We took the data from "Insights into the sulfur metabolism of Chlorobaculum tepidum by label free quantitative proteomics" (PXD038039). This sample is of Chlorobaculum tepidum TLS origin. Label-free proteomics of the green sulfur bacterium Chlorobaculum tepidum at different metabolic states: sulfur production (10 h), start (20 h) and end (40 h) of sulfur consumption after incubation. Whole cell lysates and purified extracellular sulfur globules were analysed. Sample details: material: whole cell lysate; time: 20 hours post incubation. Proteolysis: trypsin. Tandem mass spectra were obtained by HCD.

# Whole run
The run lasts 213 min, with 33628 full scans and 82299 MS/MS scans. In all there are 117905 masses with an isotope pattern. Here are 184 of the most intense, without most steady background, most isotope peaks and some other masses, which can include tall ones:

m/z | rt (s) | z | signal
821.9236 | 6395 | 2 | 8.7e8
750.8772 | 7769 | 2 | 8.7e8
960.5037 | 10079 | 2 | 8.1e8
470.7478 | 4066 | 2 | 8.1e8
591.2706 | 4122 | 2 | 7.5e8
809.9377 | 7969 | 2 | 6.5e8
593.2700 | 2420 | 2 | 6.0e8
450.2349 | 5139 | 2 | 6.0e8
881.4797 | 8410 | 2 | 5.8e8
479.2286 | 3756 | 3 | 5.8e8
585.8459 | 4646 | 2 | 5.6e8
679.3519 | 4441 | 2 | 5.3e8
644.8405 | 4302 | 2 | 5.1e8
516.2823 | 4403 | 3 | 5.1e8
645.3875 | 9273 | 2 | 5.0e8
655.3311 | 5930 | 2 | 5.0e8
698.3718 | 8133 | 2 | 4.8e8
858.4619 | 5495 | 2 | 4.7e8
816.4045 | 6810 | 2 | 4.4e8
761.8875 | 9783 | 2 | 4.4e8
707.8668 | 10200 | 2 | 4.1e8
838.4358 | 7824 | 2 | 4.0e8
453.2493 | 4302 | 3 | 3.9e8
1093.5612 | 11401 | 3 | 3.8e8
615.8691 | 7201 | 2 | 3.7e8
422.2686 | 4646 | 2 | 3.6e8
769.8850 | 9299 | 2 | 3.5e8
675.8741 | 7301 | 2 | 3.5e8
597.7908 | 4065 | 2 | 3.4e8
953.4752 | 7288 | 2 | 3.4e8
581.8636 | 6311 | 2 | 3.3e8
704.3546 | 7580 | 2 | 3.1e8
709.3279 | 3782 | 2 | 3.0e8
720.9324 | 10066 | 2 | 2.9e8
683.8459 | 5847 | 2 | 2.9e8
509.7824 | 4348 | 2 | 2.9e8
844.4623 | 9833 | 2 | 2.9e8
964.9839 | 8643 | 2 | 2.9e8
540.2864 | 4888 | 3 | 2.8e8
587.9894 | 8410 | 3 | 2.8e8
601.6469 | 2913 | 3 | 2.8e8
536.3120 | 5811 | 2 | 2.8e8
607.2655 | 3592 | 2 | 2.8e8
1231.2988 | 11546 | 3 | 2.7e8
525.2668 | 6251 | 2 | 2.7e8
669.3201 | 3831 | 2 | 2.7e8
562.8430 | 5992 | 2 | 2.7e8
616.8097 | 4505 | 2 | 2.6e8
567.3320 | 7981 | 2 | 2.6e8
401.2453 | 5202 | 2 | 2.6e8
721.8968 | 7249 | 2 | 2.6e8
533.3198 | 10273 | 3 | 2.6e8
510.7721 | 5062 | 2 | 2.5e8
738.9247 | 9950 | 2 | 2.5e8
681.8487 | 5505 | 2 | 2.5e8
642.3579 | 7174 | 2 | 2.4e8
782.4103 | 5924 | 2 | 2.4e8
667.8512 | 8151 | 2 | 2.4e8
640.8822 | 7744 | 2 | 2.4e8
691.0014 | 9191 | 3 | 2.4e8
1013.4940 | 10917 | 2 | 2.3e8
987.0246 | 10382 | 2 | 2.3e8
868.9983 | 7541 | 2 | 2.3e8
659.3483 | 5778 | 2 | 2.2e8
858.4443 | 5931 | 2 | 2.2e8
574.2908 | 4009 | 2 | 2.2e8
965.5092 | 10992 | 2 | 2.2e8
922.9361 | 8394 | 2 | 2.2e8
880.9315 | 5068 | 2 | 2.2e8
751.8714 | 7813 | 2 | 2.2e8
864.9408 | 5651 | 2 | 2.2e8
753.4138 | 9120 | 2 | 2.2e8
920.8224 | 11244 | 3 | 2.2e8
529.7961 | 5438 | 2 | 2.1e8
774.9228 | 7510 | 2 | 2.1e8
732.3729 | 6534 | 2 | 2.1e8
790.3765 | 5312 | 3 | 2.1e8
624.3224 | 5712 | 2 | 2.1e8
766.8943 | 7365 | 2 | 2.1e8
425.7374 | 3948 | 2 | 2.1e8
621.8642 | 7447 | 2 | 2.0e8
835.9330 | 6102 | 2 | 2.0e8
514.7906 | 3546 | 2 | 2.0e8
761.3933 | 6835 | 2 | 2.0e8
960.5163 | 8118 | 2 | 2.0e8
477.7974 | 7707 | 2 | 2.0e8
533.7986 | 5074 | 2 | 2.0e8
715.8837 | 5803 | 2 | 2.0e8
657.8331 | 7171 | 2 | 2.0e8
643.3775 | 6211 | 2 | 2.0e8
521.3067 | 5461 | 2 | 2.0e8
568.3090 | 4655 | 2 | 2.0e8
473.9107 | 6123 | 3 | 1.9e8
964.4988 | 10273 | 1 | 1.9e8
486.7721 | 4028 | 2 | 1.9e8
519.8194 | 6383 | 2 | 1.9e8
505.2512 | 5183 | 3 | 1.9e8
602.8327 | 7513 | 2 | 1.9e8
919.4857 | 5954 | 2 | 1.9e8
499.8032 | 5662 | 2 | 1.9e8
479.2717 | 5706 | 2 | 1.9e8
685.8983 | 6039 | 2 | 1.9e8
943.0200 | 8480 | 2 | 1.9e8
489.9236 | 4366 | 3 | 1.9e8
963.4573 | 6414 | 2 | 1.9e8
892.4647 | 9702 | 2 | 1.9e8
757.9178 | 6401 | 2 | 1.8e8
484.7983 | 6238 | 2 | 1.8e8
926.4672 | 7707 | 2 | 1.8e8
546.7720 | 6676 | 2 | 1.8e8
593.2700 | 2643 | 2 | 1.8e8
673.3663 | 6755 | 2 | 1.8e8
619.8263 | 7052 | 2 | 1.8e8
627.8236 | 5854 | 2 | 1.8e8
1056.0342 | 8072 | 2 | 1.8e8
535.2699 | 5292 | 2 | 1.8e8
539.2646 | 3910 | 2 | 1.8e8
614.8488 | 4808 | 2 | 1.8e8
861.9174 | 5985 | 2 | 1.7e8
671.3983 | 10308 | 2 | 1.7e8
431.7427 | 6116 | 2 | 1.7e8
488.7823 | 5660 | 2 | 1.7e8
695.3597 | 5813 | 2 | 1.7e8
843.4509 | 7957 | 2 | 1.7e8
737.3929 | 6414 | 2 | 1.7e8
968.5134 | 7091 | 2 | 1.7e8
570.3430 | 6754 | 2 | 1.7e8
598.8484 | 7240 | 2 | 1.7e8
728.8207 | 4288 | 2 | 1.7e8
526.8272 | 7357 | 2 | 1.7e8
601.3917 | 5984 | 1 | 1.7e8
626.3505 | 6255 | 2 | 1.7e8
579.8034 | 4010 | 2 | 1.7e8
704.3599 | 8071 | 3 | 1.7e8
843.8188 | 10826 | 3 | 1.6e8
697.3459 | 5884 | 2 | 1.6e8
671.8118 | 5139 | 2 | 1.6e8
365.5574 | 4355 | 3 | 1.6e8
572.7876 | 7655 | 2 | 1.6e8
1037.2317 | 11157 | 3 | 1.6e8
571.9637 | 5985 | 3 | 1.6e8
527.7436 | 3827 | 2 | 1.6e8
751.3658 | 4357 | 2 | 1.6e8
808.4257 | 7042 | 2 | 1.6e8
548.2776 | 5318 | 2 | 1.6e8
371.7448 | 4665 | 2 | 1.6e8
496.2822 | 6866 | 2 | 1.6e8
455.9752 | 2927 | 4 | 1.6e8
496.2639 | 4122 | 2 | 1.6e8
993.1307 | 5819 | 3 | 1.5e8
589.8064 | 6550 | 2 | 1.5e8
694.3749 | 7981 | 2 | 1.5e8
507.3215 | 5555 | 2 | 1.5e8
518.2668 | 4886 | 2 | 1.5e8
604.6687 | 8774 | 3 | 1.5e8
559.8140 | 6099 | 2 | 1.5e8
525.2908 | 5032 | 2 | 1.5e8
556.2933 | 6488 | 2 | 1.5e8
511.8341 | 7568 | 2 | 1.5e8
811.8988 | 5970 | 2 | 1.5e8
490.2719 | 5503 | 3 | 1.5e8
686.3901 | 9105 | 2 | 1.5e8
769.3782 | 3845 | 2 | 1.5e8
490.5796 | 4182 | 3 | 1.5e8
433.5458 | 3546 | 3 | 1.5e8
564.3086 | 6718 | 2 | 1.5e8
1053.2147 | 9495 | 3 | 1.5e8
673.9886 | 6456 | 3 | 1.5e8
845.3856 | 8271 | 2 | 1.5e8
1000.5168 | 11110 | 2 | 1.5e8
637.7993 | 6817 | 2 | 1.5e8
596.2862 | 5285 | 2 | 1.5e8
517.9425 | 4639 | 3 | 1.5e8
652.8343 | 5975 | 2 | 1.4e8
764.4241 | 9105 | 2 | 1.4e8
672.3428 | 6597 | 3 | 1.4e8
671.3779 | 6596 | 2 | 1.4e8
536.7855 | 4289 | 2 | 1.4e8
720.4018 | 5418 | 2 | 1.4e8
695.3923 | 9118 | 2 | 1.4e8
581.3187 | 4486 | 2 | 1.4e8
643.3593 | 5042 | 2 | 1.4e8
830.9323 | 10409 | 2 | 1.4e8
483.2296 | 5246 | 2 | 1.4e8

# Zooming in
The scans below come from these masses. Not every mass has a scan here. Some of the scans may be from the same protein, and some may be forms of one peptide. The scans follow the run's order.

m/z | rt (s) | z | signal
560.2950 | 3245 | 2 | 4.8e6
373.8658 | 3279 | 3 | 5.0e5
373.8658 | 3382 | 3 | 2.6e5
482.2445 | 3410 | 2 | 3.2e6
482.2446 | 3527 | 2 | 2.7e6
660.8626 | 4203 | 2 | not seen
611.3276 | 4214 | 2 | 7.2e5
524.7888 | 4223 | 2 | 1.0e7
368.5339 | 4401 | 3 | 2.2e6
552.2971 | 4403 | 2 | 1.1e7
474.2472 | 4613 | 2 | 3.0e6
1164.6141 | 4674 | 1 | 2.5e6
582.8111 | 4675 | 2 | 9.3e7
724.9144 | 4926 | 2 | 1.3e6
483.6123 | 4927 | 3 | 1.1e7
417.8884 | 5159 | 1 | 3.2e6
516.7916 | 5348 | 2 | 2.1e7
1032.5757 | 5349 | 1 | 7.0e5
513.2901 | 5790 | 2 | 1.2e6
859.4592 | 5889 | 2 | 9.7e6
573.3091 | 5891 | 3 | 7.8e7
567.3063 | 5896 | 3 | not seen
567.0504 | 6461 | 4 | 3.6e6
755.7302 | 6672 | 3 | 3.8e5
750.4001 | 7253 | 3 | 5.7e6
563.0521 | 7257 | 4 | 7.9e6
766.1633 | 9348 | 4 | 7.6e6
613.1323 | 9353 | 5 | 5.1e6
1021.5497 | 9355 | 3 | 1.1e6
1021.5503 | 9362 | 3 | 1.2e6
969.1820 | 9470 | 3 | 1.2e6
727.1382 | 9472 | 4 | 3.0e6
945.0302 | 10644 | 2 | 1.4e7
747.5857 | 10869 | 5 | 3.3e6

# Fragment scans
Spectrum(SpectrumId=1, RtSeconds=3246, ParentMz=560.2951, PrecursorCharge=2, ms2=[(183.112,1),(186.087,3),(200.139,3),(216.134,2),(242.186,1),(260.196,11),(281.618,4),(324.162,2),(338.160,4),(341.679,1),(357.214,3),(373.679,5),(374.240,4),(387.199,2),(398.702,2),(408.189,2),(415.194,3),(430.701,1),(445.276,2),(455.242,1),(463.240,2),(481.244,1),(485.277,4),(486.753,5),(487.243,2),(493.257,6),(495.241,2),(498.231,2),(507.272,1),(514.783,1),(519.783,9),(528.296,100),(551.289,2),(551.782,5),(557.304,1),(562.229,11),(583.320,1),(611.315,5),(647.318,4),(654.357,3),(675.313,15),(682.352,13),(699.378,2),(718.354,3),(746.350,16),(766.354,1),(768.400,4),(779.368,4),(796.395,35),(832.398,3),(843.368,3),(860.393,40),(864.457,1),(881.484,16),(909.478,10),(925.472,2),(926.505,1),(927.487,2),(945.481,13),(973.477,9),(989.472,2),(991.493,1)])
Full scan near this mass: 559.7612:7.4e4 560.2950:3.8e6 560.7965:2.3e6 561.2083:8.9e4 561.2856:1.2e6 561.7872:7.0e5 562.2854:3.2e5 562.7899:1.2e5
Interpreted peaks: y2 +IK (260.196) | y3 +N (374.240) | y4 +A (445.276) | b3 +REE (415.194) | b4 +M[Oxidation] (562.229) | b4(2+) (281.618) | b5 +L (675.313) | b5(2+) (338.160) | b6 +A (746.350) | b6(2+) (373.679) | b7 +N (860.393) | b7(2+) (430.701) | b8 +I (973.477) | b8(2+) (487.243) | y2-H2O (242.186) | y3-NH3 (357.214) | b4-CH4SO (498.231) | b5-CH4SO (611.315) | b6-CH4SO (682.352) | b7-CH4SO (796.395) | b7-NH3 (843.368) | b8-CH4SO (909.478) | a3 (387.199) | a5 (647.318) | a6 (718.354) | a7 (832.398) | a8 (945.481) | p-CH4SO(2+) (528.296) | p-H2O(2+) (551.289) | p-NH3(2+) (551.782)
Proposed peptides:
  REEM[Oxidation]LANIK - 0.99

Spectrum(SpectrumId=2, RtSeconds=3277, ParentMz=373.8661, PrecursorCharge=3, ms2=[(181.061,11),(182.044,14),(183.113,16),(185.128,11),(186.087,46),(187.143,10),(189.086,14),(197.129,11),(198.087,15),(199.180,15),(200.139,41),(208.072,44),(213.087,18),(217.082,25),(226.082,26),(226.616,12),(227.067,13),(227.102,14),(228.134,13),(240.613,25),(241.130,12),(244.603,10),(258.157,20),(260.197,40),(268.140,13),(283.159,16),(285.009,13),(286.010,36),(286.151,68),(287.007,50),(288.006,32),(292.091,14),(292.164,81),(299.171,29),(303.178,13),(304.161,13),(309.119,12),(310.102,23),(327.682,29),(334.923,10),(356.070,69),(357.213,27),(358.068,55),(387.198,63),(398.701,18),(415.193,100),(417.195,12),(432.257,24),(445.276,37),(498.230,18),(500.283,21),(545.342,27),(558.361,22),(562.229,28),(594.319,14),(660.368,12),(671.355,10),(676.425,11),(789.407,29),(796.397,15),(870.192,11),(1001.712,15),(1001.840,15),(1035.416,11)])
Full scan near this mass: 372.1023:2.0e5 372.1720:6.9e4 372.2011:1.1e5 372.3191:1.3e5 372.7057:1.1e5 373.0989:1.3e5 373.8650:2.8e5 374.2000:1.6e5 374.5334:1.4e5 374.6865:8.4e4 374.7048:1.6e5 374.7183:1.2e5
The same neutral mass as scan 1, at another charge. Recurring here: scan 1's b3, b4, y2 and y4.
Interpreted peaks: y2 +IK (260.197) | y4 +AN (445.276) | y5 +L (558.361) | b2 +RE (286.151) | b3 +E (415.193) | b4 +M[Oxidation] (562.229) | y3-NH3 (357.213) | b2-H2O (268.140) | b4-CH4SO (498.230) | b7-CH4SO (796.397) | a2 (258.157) | a3 (387.198) | internal LAN (299.171)
Proposed peptides:
  REEM[Oxidation]LANIK - 0.99

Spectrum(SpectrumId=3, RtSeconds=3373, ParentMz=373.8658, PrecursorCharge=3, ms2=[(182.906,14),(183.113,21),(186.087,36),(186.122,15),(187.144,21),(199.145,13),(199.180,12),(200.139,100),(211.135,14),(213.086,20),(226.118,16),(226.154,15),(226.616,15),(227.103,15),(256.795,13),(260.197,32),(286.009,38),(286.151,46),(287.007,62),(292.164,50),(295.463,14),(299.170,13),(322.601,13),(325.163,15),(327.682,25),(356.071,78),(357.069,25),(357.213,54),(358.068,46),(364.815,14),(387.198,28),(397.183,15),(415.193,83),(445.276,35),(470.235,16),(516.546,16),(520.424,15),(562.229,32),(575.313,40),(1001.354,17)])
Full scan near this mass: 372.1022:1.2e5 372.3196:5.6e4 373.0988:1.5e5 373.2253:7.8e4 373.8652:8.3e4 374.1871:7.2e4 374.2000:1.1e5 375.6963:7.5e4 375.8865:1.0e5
Same neutral mass as scan 1, in a different charge state, but 2 min later. Recurring here: that scan's b3, b4, y2 and y4.
Interpreted peaks: y2 +IK (260.197) | y4 +AN (445.276) | b2 +RE (286.151) | b3 +E (415.193) | b4 +M[Oxidation] (562.229) | y3-NH3 (357.213) | b3-H2O (397.183) | a3 (387.198) | internal LAN (299.170)
Proposed peptides:
  REEM[Oxidation]LANIK - 0.99

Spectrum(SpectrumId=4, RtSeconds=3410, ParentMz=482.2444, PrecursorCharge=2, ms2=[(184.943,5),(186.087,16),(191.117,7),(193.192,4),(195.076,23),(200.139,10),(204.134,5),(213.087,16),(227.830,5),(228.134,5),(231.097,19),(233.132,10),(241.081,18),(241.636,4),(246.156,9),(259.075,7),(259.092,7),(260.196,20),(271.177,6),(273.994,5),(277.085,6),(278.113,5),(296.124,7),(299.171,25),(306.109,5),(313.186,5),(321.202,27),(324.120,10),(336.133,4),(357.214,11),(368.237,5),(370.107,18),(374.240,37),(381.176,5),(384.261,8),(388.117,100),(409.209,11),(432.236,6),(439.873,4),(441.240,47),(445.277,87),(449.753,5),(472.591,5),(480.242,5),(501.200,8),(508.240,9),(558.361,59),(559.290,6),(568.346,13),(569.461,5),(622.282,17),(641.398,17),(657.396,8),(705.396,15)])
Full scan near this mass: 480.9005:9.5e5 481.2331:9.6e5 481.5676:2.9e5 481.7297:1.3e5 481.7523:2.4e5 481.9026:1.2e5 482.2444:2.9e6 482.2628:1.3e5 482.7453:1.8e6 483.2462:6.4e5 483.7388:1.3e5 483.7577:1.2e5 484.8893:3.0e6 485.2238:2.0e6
Relative to scan 3, this peptide measures about 156.10 Da lighter. The peaks in common include scan 3's y2 and y4. Shifted by that mass: that scan's b3 to 259.092 (b2 here).
Interpreted peaks: y2 +IK (260.196) | y3 +N (374.240) | y4 +A (445.277) | y5 +L (558.361) | y6 +M[Oxidation] (705.396) | b2 +EE (259.092) | y3-NH3 (357.214) | y6-CH4SO (641.398) | y7-NH3(2+) (409.209) | b2-H2O (241.081) | b3-H2O (388.117) | b4-H2O (501.200) | a2 (231.097) | internal AN (186.087) | internal NI-CO (200.139) | internal NI (228.134) | internal EM[Oxidation]-H2O (259.075) | internal EM[Oxidation] (277.085) | internal LAN (299.171)
Proposed peptides:
  EEM[Oxidation]LANIK - 0.99

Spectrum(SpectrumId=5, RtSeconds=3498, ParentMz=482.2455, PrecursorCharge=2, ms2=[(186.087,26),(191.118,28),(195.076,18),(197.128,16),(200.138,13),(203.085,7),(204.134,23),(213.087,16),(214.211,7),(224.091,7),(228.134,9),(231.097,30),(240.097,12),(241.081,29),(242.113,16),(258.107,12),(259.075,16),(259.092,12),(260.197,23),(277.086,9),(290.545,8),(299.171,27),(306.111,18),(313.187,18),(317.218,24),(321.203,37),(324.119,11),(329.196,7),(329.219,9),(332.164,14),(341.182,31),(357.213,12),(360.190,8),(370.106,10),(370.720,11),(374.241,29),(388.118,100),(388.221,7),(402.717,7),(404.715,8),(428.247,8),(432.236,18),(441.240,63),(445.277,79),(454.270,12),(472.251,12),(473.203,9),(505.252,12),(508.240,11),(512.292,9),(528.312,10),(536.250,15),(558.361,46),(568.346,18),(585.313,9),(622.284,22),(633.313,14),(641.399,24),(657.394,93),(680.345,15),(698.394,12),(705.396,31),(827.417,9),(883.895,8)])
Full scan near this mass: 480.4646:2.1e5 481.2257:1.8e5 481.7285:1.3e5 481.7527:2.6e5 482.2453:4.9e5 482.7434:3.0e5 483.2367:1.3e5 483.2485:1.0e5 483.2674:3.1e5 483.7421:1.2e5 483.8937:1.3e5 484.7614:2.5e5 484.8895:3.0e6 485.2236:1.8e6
Same precursor as scan 4. Recurring here: scan 4's b2, y2, y3, y4, y5 and y6.
Interpreted peaks: y2 +IK (260.197) | y3 +N (374.241) | y4 +A (445.277) | y5 +L (558.361) | y6 +M[Oxidation] (705.396) | b2 +EE (259.092) | y3-NH3 (357.213) | y4-NH3 (428.247) | y6-CH4SO (641.399) | b2-H2O (241.081) | b3-H2O (388.118) | a2 (231.097) | internal LAN (299.171) | internal M[Oxidation]LA (332.164)
Proposed peptides:
  EEM[Oxidation]LANIK - 0.99

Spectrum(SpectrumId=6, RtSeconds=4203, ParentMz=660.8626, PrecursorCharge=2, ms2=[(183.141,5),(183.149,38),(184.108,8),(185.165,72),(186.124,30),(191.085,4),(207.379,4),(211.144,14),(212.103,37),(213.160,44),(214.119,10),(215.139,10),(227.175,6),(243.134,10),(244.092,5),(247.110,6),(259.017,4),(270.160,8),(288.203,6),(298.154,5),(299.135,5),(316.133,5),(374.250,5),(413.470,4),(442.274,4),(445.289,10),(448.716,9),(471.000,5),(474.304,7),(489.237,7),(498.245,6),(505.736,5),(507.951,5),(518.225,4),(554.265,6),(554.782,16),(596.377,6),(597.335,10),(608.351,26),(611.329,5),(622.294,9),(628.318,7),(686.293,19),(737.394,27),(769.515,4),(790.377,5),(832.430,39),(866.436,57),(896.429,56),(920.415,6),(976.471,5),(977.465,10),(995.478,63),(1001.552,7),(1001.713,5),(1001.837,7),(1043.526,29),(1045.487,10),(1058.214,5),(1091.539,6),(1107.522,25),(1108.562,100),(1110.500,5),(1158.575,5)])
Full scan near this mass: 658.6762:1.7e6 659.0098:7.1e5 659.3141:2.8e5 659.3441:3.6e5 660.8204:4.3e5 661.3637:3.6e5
Interpreted peaks: y3 +AKR (374.250) | y4 +A (445.289) | y5 +Y (608.351) | y6 +E (737.394) | y7 +E (866.436) | y8 +E (995.478) | y8(2+) (498.245) | y9 +L (1108.562) | y9(2+) (554.782) | y10(2+) +I (611.329) | b2 +VI (213.160) | y8-H2O (977.465) | y8-H2O(2+) (489.237) | y9-NH3 (1091.539) | a2 (185.165) | internal LE-CO (215.139) | internal IL (227.175) | internal LE (243.134)
Proposed peptides:
  VILEEEYAAKR - 0.99

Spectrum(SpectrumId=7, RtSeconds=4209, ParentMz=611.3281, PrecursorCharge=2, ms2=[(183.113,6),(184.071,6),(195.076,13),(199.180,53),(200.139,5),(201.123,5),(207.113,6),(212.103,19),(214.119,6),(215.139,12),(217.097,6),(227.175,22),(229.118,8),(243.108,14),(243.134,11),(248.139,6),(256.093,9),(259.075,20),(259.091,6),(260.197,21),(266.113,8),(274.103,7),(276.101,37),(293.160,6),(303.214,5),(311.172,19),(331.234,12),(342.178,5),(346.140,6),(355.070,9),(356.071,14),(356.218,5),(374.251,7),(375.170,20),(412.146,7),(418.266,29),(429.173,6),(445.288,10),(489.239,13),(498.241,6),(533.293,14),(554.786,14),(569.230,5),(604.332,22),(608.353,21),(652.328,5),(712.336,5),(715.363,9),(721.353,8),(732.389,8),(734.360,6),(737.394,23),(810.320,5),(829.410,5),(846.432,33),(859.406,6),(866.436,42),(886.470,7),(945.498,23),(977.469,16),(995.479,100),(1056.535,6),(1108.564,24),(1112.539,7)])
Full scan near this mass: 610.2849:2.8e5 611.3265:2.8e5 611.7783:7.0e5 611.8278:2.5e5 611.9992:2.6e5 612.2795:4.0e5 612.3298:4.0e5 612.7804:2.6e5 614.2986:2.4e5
Compared with scan 6, this peptide measures about 99.07 Da lighter. Shared peaks include scan 6's y4, y5, y6, y7, y8, y8(2+), y9 and y9(2+).
Interpreted peaks: y2 +KR (303.214) | y3 +A (374.251) | y4 +A (445.288) | y5 +Y (608.353) | y6 +E (737.394) | y7 +E (866.436) | y8 +E (995.479) | y8(2+) (498.241) | y9 +L (1108.564) | y9(2+) (554.786) | b2 +IL (227.175) | b3 +E (356.218) | y8-H2O (977.469) | y8-H2O(2+) (489.239) | a2 (199.180)
Proposed peptides:
  ILEEEYAAKR - 0.99

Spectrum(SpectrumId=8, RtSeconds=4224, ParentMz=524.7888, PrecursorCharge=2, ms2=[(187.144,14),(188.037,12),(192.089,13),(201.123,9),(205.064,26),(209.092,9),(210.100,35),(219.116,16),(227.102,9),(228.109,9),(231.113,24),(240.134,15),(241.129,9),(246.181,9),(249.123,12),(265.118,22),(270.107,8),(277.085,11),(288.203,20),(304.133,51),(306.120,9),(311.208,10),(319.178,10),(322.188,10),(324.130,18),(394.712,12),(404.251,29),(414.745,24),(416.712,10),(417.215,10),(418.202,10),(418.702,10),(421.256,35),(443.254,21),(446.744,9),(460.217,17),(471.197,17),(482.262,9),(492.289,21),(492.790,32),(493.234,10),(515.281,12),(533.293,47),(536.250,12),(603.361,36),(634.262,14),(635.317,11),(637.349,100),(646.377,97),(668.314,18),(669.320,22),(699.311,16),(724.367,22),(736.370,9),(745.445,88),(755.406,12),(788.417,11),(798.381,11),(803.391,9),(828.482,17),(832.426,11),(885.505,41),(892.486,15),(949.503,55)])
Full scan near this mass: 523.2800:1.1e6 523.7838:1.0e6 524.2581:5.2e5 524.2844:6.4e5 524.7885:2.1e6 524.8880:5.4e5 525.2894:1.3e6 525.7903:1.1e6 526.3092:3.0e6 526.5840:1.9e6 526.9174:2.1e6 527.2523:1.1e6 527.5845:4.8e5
Interpreted peaks: y2 +VK (246.181) | y4 +GT (404.251) | y5 +E (533.293) | y6 +L (646.377) | y7 +V (745.445) | y8 +M[Oxidation] (892.486) | y8(2+) (446.744) | y9 +G (949.503) | b3 +VGM[Oxidation] (304.133) | b8 (803.391) | y5-H2O (515.281) | y8-CH4SO (828.482) | y8-CH4SO(2+) (414.745) | y9-CH4SO (885.505) | b3-CH4SO (240.134) | p-CH4SO(2+) (492.790) | internal GM[Oxidation]VL (417.215)
Proposed peptides:
  VGM[Oxidation]VLEGTVK - 0.99

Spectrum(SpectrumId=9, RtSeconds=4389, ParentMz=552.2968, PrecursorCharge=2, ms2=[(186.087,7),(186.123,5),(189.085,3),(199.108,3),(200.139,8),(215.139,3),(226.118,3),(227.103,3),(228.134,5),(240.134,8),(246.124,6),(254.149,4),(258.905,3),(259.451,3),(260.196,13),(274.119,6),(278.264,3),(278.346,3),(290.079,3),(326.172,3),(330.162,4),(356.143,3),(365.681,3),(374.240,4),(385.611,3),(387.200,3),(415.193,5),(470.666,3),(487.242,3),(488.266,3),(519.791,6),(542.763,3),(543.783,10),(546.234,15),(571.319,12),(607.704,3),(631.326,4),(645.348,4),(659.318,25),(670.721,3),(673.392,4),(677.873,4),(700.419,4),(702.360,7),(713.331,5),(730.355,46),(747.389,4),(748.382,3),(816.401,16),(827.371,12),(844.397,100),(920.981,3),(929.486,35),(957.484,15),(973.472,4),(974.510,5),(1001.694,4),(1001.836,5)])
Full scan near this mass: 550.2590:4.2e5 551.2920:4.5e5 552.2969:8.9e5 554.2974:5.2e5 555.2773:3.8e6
Compared with scan 3, the neutral mass is about 16.00 Da lighter. Shared peaks include that scan's b3 and y2. Moved by the same mass: scan 3's b4 to 546.234.
Interpreted peaks: y2 +IK (260.196) | y3 +N (374.240) | b3 +REE (415.193) | b4 +M (546.234) | b5 +L (659.318) | b5(2+) (330.162) | b6 +A (730.355) | b6(2+) (365.681) | b7 +N (844.397) | b8 +I (957.484) | b6-NH3 (713.331) | b7-NH3 (827.371) | a3 (387.200) | a5 (631.326) | a6 (702.360) | a7 (816.401) | a8 (929.486) | p-NH3(2+) (543.783) | internal AN (186.087) | internal NI-CO (200.139) | internal NI (228.134)
Proposed peptides:
  REEMLANIK - 0.99

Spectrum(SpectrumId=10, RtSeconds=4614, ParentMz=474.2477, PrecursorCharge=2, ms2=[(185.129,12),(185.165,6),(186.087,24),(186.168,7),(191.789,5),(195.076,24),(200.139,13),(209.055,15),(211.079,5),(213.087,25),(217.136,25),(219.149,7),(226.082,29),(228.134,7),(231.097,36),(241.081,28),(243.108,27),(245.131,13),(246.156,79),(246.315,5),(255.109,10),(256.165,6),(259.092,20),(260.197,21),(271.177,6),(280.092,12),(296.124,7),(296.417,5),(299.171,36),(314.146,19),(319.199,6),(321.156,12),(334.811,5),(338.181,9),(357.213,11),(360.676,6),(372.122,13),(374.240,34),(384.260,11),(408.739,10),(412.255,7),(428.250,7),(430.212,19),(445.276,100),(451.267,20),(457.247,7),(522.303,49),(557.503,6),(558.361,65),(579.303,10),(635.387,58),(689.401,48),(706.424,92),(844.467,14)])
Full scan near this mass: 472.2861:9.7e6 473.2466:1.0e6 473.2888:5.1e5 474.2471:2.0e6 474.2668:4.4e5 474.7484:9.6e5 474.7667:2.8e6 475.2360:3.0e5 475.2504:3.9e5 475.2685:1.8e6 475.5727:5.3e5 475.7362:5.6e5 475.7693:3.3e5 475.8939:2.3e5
Compared with scan 4, the neutral mass is about 15.99 Da lighter. Shared peaks include scan 4's b2, y2, y3, y4 and y5. Moved by the same mass: that scan's y6 to 689.401.
Interpreted peaks: y2 +IK (260.197) | y3 +N (374.240) | y4 +A (445.276) | y5 +L (558.361) | y6 +M (689.401) | b2 +EE (259.092) | y3-NH3 (357.213) | y4-NH3 (428.250) | b2-H2O (241.081) | b3-H2O (372.122) | a2 (231.097) | internal LAN (299.171) | internal LANI (412.255) | internal MLAN (430.212)
Proposed peptides:
  EEMLANIK - 0.99
Likely also present: NQALALYR, 2+, precursor 474.77. Ions: b2 (243.108) | b3 (314.146) | y2 (338.181) | y3 (451.267) | y4 (522.303) | y5 (635.387) | y6 (706.424)

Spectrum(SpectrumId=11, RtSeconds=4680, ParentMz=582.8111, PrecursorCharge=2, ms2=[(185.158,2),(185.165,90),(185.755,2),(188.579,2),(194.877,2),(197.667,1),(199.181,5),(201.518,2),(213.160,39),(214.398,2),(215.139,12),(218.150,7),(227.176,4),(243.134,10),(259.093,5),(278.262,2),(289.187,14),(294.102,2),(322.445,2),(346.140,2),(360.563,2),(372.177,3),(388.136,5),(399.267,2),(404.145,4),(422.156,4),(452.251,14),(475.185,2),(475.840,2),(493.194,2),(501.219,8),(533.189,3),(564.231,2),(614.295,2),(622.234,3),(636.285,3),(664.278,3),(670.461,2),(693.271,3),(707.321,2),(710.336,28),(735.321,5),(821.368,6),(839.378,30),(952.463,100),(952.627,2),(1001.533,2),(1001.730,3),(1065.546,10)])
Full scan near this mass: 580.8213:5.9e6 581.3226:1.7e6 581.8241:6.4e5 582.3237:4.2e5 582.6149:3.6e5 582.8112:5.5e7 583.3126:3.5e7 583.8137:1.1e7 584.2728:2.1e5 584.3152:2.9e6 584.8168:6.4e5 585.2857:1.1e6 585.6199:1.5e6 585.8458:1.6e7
Compared with scan 6, the neutral mass is about 156.10 Da lighter. The peaks in common include scan 6's b2. Shifted by that mass: scan 6's y3 to 218.150 (y2 here), y4 to 289.187 (y3 here), y5 to 452.251 (y4 here), y7 to 710.336 (y6 here), y8 to 839.378 (y7 here).
Interpreted peaks: y2 +AK (218.150) | y3 +A (289.187) | y4 +Y (452.251) | y6 +EE (710.336) | y7 +E (839.378) | y8 +L (952.463) | y9 +I (1065.546) | b2 +VI (213.160) | y7-H2O (821.368) | a2 (185.165) | internal IL-CO (199.181) | internal LE-CO (215.139) | internal IL (227.176) | internal LE (243.134) | internal EE (259.093) | internal LEE (372.177) | internal EEE (388.136) | internal EEY-H2O (404.145) | internal EEY (422.156) | internal EEYA (493.194) | internal LEEE (501.219)
Proposed peptides:
  VILEEEYAAK - 0.99

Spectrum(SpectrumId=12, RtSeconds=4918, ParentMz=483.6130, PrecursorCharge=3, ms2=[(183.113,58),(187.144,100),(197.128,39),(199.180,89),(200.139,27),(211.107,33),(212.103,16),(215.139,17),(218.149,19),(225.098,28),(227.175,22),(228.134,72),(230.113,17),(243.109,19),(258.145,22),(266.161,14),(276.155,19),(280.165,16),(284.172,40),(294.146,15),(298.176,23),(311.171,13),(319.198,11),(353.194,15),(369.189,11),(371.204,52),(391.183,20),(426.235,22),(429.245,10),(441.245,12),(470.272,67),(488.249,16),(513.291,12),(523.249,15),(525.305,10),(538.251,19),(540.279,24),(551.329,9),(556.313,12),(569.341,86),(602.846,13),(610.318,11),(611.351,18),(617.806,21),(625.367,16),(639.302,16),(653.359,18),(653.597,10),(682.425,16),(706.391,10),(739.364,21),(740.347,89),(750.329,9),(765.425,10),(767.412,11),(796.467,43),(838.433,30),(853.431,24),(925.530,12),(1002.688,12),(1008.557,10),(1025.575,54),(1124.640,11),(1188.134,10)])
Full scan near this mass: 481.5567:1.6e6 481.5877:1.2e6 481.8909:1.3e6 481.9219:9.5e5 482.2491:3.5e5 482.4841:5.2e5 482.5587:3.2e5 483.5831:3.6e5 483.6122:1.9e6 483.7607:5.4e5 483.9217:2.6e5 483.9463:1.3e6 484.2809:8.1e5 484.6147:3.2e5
Interpreted peaks: y2 +HK (284.172) | y3 +S (371.204) | y4 +V (470.272) | y5 +V (569.341) | y6 +I (682.425) | y7 +N (796.467) | y9 +TQ (1025.575) | y9(2+) (513.291) | y10 +V (1124.640) | y11(2+) +P (611.351) | b2 +IN (228.134) | b5 +PVT (525.305) | b6 +Q (653.359) | b7 +N (767.412) | y2-H2O (266.161) | y3-H2O (353.194) | y5-H2O (551.329) | y9-NH3 (1008.557) | b2-NH3 (211.107) | a2 (200.139) | a6 (625.367) | internal PVT-H2O (280.165) | internal PVT (298.176) | internal NPV (311.171) | internal PVTQ (426.235) | internal PVTQN (540.279)
Proposed peptides:
  INPVTQNIVVSHK - 0.99

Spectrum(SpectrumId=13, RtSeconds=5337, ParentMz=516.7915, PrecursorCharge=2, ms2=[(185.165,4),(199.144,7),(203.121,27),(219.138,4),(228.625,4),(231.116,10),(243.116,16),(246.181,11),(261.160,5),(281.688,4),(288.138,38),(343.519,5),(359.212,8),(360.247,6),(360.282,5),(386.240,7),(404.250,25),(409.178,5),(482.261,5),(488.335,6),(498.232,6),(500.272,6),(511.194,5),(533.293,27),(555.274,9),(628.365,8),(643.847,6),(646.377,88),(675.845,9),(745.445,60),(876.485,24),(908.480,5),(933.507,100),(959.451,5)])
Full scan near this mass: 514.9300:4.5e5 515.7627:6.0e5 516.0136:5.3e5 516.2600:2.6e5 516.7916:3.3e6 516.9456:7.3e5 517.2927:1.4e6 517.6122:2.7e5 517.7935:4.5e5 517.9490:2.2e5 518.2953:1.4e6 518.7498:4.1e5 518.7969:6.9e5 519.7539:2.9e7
Relative to scan 8, the neutral mass is about 15.99 Da lighter. Recurring here: scan 8's y2, y4, y5, y6 and y7. Shifted by that mass: that scan's b3 to 288.138, y8 to 876.485, y9 to 933.507.
Interpreted peaks: y2 +VK (246.181) | y4 +GT (404.250) | y5 +E (533.293) | y6 +L (646.377) | y7 +V (745.445) | y8 +M (876.485) | y9 +G (933.507) | b3 +VGM (288.138) | y4-H2O (386.240) | y6-H2O (628.365) | internal MV-CO (203.121) | internal MV (231.116)
Proposed peptides:
  VGMVLEGTVK - 0.99

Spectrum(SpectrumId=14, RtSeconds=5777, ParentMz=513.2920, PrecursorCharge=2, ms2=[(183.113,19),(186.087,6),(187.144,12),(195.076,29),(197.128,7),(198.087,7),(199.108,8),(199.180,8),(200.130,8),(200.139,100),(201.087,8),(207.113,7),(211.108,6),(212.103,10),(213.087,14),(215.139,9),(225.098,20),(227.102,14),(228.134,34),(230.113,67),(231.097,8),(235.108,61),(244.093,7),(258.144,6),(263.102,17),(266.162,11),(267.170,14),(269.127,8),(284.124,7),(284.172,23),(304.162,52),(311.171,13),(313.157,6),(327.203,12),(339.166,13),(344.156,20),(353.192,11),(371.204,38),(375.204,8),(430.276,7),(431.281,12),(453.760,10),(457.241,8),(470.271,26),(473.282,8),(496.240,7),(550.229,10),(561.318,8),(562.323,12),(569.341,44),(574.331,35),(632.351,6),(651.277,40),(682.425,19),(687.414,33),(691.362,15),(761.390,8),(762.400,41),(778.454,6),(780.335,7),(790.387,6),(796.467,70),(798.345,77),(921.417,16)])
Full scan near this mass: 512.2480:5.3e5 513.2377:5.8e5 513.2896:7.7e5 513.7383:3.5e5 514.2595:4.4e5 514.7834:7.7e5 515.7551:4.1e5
Relative to scan 12, this peptide measures about 423.25 Da lighter. Shared peaks include scan 12's y2, y3, y4, y5, y6 and y7. Shifted by that mass: scan 12's b6 to 230.113 (b2 here), b7 to 344.156 (b3 here).
Interpreted peaks: y2 +HK (284.172) | y3 +S (371.204) | y4 +V (470.271) | y5 +V (569.341) | y6 +I (682.425) | y7 +N (796.467) | b2 +TQ (230.113) | b3 +N (344.156) | b4 +I (457.241) | y2-H2O (266.162) | y3-H2O (353.192) | y7-H2O (778.454) | y8-H2O(2+) (453.760) | b2-H2O (212.103) | b2-NH3 (213.087) | internal NIV (327.203)
Proposed peptides:
  TQNIVVSHK - 0.99

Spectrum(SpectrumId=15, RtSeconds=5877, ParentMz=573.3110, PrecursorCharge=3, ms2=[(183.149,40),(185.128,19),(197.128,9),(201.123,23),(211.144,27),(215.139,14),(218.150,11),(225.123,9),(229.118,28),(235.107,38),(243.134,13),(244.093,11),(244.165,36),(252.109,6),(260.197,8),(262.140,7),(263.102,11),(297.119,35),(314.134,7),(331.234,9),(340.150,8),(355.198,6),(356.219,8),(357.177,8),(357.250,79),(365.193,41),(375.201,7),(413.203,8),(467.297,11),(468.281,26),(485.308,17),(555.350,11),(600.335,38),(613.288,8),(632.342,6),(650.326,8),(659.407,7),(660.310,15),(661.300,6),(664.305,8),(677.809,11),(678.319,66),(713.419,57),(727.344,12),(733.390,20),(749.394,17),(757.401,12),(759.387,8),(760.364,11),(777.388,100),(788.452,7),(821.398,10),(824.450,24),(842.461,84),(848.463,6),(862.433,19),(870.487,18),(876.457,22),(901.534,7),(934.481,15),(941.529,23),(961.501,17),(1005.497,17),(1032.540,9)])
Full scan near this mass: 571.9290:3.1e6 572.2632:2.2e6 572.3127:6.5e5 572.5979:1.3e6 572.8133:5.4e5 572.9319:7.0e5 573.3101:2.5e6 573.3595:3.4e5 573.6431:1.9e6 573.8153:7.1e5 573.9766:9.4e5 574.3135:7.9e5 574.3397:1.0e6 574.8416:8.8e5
Interpreted peaks: y2 +IK (260.197) | y3 +P (357.250) | y4 +Q (485.308) | y5 +D (600.335) | y6 +L (713.419) | y7 +E (842.461) | y8 +V (941.529) | b3 +INH (365.193) | b6 +PSE (678.319) | b7 +V (777.388) | b8 +V (876.457) | b9 +E (1005.497) | y4-H2O (467.297) | y4-NH3 (468.281) | y7-H2O (824.450) | b6-H2O (660.310) | b6-NH3 (661.300) | b7-NH3 (760.364) | a6 (650.326) | a7 (749.394) | a8 (848.463) | internal PI-CO (183.149) | internal EV-CO (201.123) | internal PI (211.144) | internal EL-CO (215.139) | internal EL-H2O (225.123) | internal EV (229.118) | internal EL (243.134) | internal DQ (244.093) | internal NH (252.109) | internal PSE (314.134) | internal LDQ (357.177) | internal PSEV (413.203)
Proposed peptides:
  INHPSEVVELDQPIK - 0.99

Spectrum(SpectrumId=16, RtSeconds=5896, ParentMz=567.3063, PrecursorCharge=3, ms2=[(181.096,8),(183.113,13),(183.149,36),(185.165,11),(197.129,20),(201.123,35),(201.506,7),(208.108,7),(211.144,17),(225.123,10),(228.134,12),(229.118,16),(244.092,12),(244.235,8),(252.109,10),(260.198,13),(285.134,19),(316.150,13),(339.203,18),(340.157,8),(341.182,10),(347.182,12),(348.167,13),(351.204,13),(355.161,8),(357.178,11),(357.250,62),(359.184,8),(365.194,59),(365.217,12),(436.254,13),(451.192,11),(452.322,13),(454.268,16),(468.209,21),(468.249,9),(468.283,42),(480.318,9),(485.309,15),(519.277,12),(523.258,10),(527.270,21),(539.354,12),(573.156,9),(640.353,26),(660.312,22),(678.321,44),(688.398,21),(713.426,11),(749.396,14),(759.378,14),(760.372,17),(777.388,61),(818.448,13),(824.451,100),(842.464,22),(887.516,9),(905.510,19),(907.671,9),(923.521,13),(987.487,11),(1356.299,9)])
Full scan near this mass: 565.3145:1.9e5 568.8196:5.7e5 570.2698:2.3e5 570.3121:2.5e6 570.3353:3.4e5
Compared with scan 15, the neutral mass is about 18.01 Da lighter. The peaks in common include scan 15's b3, b6, b7, y2, y3, y4 and y6. Shifted by that mass: scan 15's b9 to 987.487, y7 to 824.451, y8 to 923.521.
Interpreted peaks: y2 +IK (260.198) | y3 +P (357.250) | y4 +Q (485.309) | y6 +LD (713.426) | y7 +E[Dehydrated] (824.451) | y8 +V (923.521) | b2 +IN (228.134) | b3 +H (365.194) | b6 +PSE (678.321) | b7 +V (777.388) | b9 +VE[Dehydrated] (987.487) | y4-NH3 (468.283) | y8-H2O (905.510) | b3-H2O (347.182) | b3-NH3 (348.167) | b6-H2O (660.312) | b7-H2O (759.378) | a7 (749.396) | internal PI-CO (183.149) | internal E[Dehydrated]L-CO (197.129) | internal EV-CO (201.123) | internal PI (211.144) | internal E[Dehydrated]L (225.123) | internal EV (229.118) | internal DQ (244.092) | internal NH (252.109) | internal SEV (316.150) | internal QPI (339.203) | internal LDQ (357.178) | internal HPSE (451.192) | internal E[Dehydrated]LDQ (468.209)
Proposed peptides:
  INHPSEVVE[Dehydrated]LDQPIK - 0.75

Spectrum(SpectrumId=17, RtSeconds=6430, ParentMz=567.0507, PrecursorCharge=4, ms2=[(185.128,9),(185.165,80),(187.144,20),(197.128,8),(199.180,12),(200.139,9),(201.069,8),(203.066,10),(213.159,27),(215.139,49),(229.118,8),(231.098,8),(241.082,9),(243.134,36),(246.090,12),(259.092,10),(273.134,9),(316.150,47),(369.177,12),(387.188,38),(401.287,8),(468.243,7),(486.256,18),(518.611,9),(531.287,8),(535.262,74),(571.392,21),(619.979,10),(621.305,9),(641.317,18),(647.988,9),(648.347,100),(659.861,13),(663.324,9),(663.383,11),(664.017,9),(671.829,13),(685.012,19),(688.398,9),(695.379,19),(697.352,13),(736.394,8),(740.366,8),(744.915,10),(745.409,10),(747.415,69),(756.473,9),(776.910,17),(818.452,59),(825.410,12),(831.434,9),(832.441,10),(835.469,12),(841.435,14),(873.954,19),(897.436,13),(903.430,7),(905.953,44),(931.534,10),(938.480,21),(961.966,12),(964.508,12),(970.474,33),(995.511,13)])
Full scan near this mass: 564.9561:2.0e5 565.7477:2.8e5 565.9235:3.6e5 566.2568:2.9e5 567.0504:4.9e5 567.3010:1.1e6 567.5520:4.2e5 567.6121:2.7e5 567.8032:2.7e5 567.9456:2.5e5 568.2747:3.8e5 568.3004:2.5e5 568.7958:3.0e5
Interpreted peaks: y11(2+) (659.861) | y12(2+) +A (695.379) | y13(2+) +Y (776.910) | y14(2+) +E (841.435) | y15(2+) +E (905.953) | y16(2+) +E (970.474) | y17(3+) +L (685.012) | b2 +VI (213.159) | y12-CH4SO(2+) (663.383) | y13-CH4SO(2+) (744.915) | y15-CH4SO(2+) (873.954) | y15-NH3(2+) (897.436) | y16-CH4SO(2+) (938.480) | y16-NH3(2+) (961.966) | a2 (185.165)
Proposed peptides:
  VILEEEYAAKREEM[Oxidation]LANIK - 0.90

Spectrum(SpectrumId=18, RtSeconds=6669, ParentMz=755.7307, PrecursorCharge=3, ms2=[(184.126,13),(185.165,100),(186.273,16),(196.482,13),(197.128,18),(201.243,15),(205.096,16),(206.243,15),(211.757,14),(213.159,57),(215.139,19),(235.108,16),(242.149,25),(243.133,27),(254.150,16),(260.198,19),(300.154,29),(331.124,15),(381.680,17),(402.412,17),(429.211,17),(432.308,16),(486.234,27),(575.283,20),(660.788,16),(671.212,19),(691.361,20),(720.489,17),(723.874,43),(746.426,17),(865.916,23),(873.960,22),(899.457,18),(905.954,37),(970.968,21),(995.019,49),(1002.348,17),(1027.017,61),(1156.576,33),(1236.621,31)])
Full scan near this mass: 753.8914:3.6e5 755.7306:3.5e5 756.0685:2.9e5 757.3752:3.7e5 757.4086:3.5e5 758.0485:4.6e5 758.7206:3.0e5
Interpreted peaks: y2 +IK (260.198) | y15(2+) (905.954) | y17(2+) +LE (1027.017) | b2 +VI (213.159) | y15-CH4SO(2+) (873.960) | y17-CH4SO(2+) (995.019) | a2 (185.165)
Proposed peptides:
  VILEEEYAAKREEM[Oxidation]LANIK - 0.60

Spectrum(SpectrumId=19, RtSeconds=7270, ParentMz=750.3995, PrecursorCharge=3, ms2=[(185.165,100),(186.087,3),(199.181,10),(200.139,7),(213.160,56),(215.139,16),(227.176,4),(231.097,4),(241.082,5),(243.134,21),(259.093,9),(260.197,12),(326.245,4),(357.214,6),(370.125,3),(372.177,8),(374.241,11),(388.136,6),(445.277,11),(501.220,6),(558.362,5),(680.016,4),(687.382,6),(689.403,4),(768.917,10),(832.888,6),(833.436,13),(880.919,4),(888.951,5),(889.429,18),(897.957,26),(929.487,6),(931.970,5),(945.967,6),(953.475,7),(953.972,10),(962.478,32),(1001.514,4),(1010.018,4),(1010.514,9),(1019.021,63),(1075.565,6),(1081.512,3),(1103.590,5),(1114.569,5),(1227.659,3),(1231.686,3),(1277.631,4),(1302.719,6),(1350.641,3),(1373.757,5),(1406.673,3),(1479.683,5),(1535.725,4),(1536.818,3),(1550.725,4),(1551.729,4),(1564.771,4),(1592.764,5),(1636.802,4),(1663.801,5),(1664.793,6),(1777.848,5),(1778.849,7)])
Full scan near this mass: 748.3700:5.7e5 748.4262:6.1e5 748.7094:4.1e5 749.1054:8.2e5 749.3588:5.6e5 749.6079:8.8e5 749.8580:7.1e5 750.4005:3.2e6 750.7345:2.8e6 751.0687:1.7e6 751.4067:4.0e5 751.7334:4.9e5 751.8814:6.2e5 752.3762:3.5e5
Relative to scan 17, this peptide measures about 16.00 Da lighter. Recurring here: scan 17's b2. Shifted by that mass, divided by the ion's charge: scan 17's y12(2+) to 687.382, y13(2+) to 768.917, y14(2+) to 833.436, y15(2+) to 897.957, y16(2+) to 962.478.
Interpreted peaks: y2 +IK (260.197) | y3 +N (374.241) | y4 +A (445.277) | y5 +L (558.362) | y6 +M (689.403) | y9 +REE (1103.590) | y10 +K (1231.686) | y12 +AA (1373.757) | y12(2+) (687.382) | y13 +Y (1536.818) | y13(2+) (768.917) | y14(2+) +E (833.436) | y15(2+) +E (897.957) | y16(2+) +E (962.478) | y17(2+) +L (1019.021) | y18(2+) +I (1075.565) | b2 +VI (213.160) | b3 +L (326.245) | y3-NH3 (357.214) | y15-H2O(2+) (888.951) | y16-H2O(2+) (953.475) | y16-NH3(2+) (953.972) | y17-H2O(2+) (1010.018) | y17-NH3(2+) (1010.514) | a2 (185.165) | internal AN (186.087) | internal IL-CO (199.181) | internal AK (200.139) | internal LE-CO (215.139) | internal IL (227.176) | internal EE-CO (231.097) | internal EE-H2O (241.082) | internal LE (243.134) | internal EE (259.093) | internal EEE-H2O (370.125) | internal LEE (372.177) | internal EEE (388.136) | internal LEEE (501.220)
Proposed peptides:
  VILEEEYAAKREEMLANIK - 0.99

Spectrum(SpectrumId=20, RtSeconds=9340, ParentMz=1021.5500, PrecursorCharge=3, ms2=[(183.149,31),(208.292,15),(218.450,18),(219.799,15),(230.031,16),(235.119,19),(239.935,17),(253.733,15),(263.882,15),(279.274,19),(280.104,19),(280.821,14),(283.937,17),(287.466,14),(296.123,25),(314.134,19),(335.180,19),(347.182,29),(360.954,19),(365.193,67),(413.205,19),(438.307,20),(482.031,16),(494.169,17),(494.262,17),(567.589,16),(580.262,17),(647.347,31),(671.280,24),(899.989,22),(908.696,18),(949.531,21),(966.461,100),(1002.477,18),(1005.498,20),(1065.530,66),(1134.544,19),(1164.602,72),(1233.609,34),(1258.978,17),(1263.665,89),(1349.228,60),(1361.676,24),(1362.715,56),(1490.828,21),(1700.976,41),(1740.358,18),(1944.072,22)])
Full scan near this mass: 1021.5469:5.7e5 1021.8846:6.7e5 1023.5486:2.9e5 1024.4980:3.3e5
Interpreted peaks: y5 (647.347) | y8 +GFD (966.461) | y9 +V (1065.530) | y10 +V (1164.602) | y11 +V (1263.665) | y13 +KV (1490.828) | y15 +PI (1700.976) | y17 +DQ (1944.072) | y24(2+) (1349.228) | b3 +INH (365.193) | b9 (1005.498) | b11 +LD (1233.609) | b12 +Q (1361.676) | b16(2+) (899.989) | b17(2+) +V (949.531) | b3-H2O (347.182) | internal HP (235.119) | internal PSE-H2O (296.123) | internal PSE (314.134) | internal PSEV (413.205) | internal PIKV (438.307)
Proposed peptides:
  INHPSEVVELDQPIKVVVVGFDENTKR at M+1 - 0.90

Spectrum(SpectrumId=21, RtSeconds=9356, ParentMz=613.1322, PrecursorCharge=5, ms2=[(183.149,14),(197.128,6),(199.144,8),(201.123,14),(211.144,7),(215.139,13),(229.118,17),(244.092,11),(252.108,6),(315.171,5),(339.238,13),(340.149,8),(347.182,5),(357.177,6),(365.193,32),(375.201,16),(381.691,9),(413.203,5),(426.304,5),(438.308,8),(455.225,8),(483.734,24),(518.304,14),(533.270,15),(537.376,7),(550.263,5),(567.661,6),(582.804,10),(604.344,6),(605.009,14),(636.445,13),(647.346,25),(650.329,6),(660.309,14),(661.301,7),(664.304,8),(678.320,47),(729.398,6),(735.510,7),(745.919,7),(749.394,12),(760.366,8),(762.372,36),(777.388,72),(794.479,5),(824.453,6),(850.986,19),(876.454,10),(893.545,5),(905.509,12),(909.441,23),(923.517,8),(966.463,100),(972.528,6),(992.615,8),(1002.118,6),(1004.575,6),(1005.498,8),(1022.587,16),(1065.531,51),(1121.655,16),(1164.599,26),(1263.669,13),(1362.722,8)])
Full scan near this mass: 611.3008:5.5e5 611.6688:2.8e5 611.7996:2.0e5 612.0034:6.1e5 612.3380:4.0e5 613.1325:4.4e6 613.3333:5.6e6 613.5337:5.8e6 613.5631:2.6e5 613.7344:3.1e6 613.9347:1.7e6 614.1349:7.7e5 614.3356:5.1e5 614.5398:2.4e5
Compared with scan 15, this peptide measures about 1343.71 Da heavier. Recurring here: scan 15's b3, b6, b7, b8 and b9.
Interpreted peaks: y4 (518.304) | y5 +E (647.346) | y6 +D (762.372) | y6(2+) (381.691) | y7 +F (909.441) | y7(2+) (455.225) | y8 +G (966.463) | y8(2+) (483.734) | y9 +V (1065.531) | y9(2+) (533.270) | y10 +V (1164.599) | y10(2+) (582.804) | y11 +V (1263.669) | y13(2+) +KV (745.919) | y15(2+) +PI (850.986) | y15(3+) (567.661) | y17(2+) +DQ (972.528) | y19(3+) +EL (729.398) | b3 +INH (365.193) | b6 +PSE (678.320) | b7 +V (777.388) | b8 +V (876.454) | b9 +E (1005.498) | y5-H2O(2+) (315.171) | b3-H2O (347.182) | b6-H2O (660.309) | b7-NH3 (760.366) | a6 (650.329) | a7 (749.394) | internal PI-CO (183.149) | internal VV (199.144) | internal EV-CO (201.123) | internal PI (211.144) | internal EV (229.118) | internal DQ (244.092) | internal NH (252.108) | internal PIK (339.238) | internal LDQ (357.177) | internal PSEV (413.203) | internal KVVV (426.304) | internal PIKV (438.308) | internal PIKVV (537.376) | internal PIKVVV (636.445)
Proposed peptides:
  INHPSEVVELDQPIKVVVVGFDENTKR - 0.99

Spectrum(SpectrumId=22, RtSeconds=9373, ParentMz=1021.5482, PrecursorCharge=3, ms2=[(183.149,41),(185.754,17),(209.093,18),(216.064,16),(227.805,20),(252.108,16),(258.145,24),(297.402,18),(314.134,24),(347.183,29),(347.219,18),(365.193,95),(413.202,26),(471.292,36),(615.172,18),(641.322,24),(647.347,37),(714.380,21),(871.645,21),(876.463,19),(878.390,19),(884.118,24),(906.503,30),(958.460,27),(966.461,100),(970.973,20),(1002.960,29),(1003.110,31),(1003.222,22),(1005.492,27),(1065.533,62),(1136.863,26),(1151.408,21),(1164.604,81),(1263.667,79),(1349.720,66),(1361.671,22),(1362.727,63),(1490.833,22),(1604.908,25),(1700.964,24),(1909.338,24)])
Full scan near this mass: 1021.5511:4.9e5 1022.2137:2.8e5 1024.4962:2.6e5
Interpreted peaks: y5 (647.347) | y8 +GFD (966.461) | y9 +V (1065.533) | y10 +V (1164.604) | y11 +V (1263.667) | y12 +V (1362.727) | y13 +K (1490.833) | y15 +PI (1700.964) | b3 +INH (365.193) | b8 (876.463) | b9 +E (1005.492) | b12 +LDQ (1361.671) | y16-NH3(2+) (906.503) | b3-H2O (347.183) | internal NH (252.108) | internal PSE (314.134) | internal PSEV (413.202)
Proposed peptides:
  INHPSEVVELDQPIKVVVVGFDENTKR at M+1 - 0.90

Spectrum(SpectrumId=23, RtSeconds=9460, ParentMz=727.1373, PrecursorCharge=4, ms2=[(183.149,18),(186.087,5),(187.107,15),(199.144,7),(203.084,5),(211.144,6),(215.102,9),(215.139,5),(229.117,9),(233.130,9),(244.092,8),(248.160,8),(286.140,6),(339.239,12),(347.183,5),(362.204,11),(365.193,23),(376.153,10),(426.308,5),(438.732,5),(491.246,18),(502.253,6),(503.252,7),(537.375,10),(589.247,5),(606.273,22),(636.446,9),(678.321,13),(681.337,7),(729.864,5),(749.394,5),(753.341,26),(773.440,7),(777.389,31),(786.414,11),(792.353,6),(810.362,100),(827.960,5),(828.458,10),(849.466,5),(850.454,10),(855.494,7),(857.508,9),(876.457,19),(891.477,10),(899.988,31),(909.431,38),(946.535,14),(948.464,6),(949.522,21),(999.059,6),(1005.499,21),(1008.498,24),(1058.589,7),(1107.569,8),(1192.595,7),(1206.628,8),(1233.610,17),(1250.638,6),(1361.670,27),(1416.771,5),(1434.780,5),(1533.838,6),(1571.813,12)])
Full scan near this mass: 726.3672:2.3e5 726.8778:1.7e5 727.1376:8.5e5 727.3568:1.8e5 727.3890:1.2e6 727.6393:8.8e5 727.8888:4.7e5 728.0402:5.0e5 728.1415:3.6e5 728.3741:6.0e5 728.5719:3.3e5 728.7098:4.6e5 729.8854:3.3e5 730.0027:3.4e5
Against scan 21, this peptide measures about 156.10 Da lighter. Recurring here: that scan's b3, b6, b7, b8 and b9. Moved by the same mass: scan 21's y4 to 362.204 (y3 here), y5 to 491.246 (y4 here), y6 to 606.273 (y5 here), y7 to 753.341 (y6 here), y8 to 810.362 (y7 here).
Interpreted peaks: y2 +TK (248.160) | y3 +N (362.204) | y4 +E (491.246) | y5 +D (606.273) | y6 +F (753.341) | y7 +G (810.362) | y8 +V (909.431) | y9 +V (1008.498) | y10 +V (1107.569) | y11 +V (1206.628) | b3 +INH (365.193) | b6 +PSE (678.321) | b7 +V (777.389) | b8 +V (876.457) | b8(2+) (438.732) | b9 +E (1005.499) | b9(2+) (503.252) | b11 +LD (1233.610) | b12 +Q (1361.670) | b12(2+) (681.337) | b13(2+) +P (729.864) | b14 +I (1571.813) | b14(2+) (786.414) | b15(2+) +K (850.454) | b16(2+) +V (899.988) | b17(2+) +V (949.522) | b18(2+) +V (999.059) | y5-NH3 (589.247) | y7-H2O (792.353) | y15-H2O(2+) (827.960) | y15-NH3(2+) (828.458) | b3-H2O (347.183) | b16-NH3(2+) (891.477) | a7 (749.394) | internal PI-CO (183.149) | internal VV (199.144) | internal PI (211.144) | internal EV (229.117) | internal DQ (244.092) | internal PIK (339.239) | internal KVVV (426.308) | internal PIKVV (537.375) | internal PIKVVV (636.446)
Proposed peptides:
  INHPSEVVELDQPIKVVVVGFDENTK - 0.99

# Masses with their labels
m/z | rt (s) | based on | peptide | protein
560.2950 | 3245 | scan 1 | REEM[Oxidation]LANIK | rpsA
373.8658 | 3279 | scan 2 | REEM[Oxidation]LANIK | rpsA
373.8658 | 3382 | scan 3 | REEM[Oxidation]LANIK | rpsA
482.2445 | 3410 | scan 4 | EEM[Oxidation]LANIK | rpsA
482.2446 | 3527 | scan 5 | EEM[Oxidation]LANIK | rpsA
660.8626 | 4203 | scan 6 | VILEEEYAAKR | rpsA
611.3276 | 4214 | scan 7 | ILEEEYAAKR | rpsA
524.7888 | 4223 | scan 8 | VGM[Oxidation]VLEGTVK | rpsA
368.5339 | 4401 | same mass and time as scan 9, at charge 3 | REEMLANIK | rpsA
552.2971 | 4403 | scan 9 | REEMLANIK | rpsA
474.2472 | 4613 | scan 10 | EEMLANIK | rpsA
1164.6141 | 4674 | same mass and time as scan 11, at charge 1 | VILEEEYAAK | rpsA
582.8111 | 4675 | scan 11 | VILEEEYAAK | rpsA
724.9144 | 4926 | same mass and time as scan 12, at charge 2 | INPVTQNIVVSHK | rpsA
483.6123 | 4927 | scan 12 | INPVTQNIVVSHK | rpsA
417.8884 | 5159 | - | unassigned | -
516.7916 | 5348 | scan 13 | VGMVLEGTVK | rpsA
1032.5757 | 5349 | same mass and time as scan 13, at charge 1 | VGMVLEGTVK | rpsA
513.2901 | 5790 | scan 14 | TQNIVVSHK | rpsA
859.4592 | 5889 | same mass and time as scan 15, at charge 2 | INHPSEVVELDQPIK | rpsA
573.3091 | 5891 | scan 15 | INHPSEVVELDQPIK | rpsA
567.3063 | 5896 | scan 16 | INHPSEVVE[Dehydrated]LDQPIK (uncertain) | rpsA, if the peptide is right
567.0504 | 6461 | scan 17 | VILEEEYAAKREEM[Oxidation]LANIK | rpsA
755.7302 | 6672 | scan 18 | VILEEEYAAKREEM[Oxidation]LANIK (uncertain) | rpsA, if the peptide is right
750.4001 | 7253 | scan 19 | VILEEEYAAKREEMLANIK | rpsA
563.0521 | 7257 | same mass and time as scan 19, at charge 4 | VILEEEYAAKREEMLANIK | rpsA
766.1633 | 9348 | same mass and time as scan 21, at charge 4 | INHPSEVVELDQPIKVVVVGFDENTKR | rpsA
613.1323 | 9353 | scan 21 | INHPSEVVELDQPIKVVVVGFDENTKR | rpsA
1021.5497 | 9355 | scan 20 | INHPSEVVELDQPIKVVVVGFDENTKR at M+1 | rpsA
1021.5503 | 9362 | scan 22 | INHPSEVVELDQPIKVVVVGFDENTKR at M+1 | rpsA
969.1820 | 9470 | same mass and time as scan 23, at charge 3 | INHPSEVVELDQPIKVVVVGFDENTK | rpsA
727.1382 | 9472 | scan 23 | INHPSEVVELDQPIKVVVVGFDENTK | rpsA
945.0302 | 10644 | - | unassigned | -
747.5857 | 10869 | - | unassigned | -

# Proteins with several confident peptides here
- Scans 1, 2, 3, 4, 5, 6, 7, 8, 9, 10, 11, 12, 13, 14, 15, 17, 19, 20, 21, 22 and 23: 12 peptides of 30S ribosomal protein S1 (rpsA, Q8KFN4). These scans cover residues 150-191 and 219-245 of its 550 residues. Scans 16 and 18 may belong here too.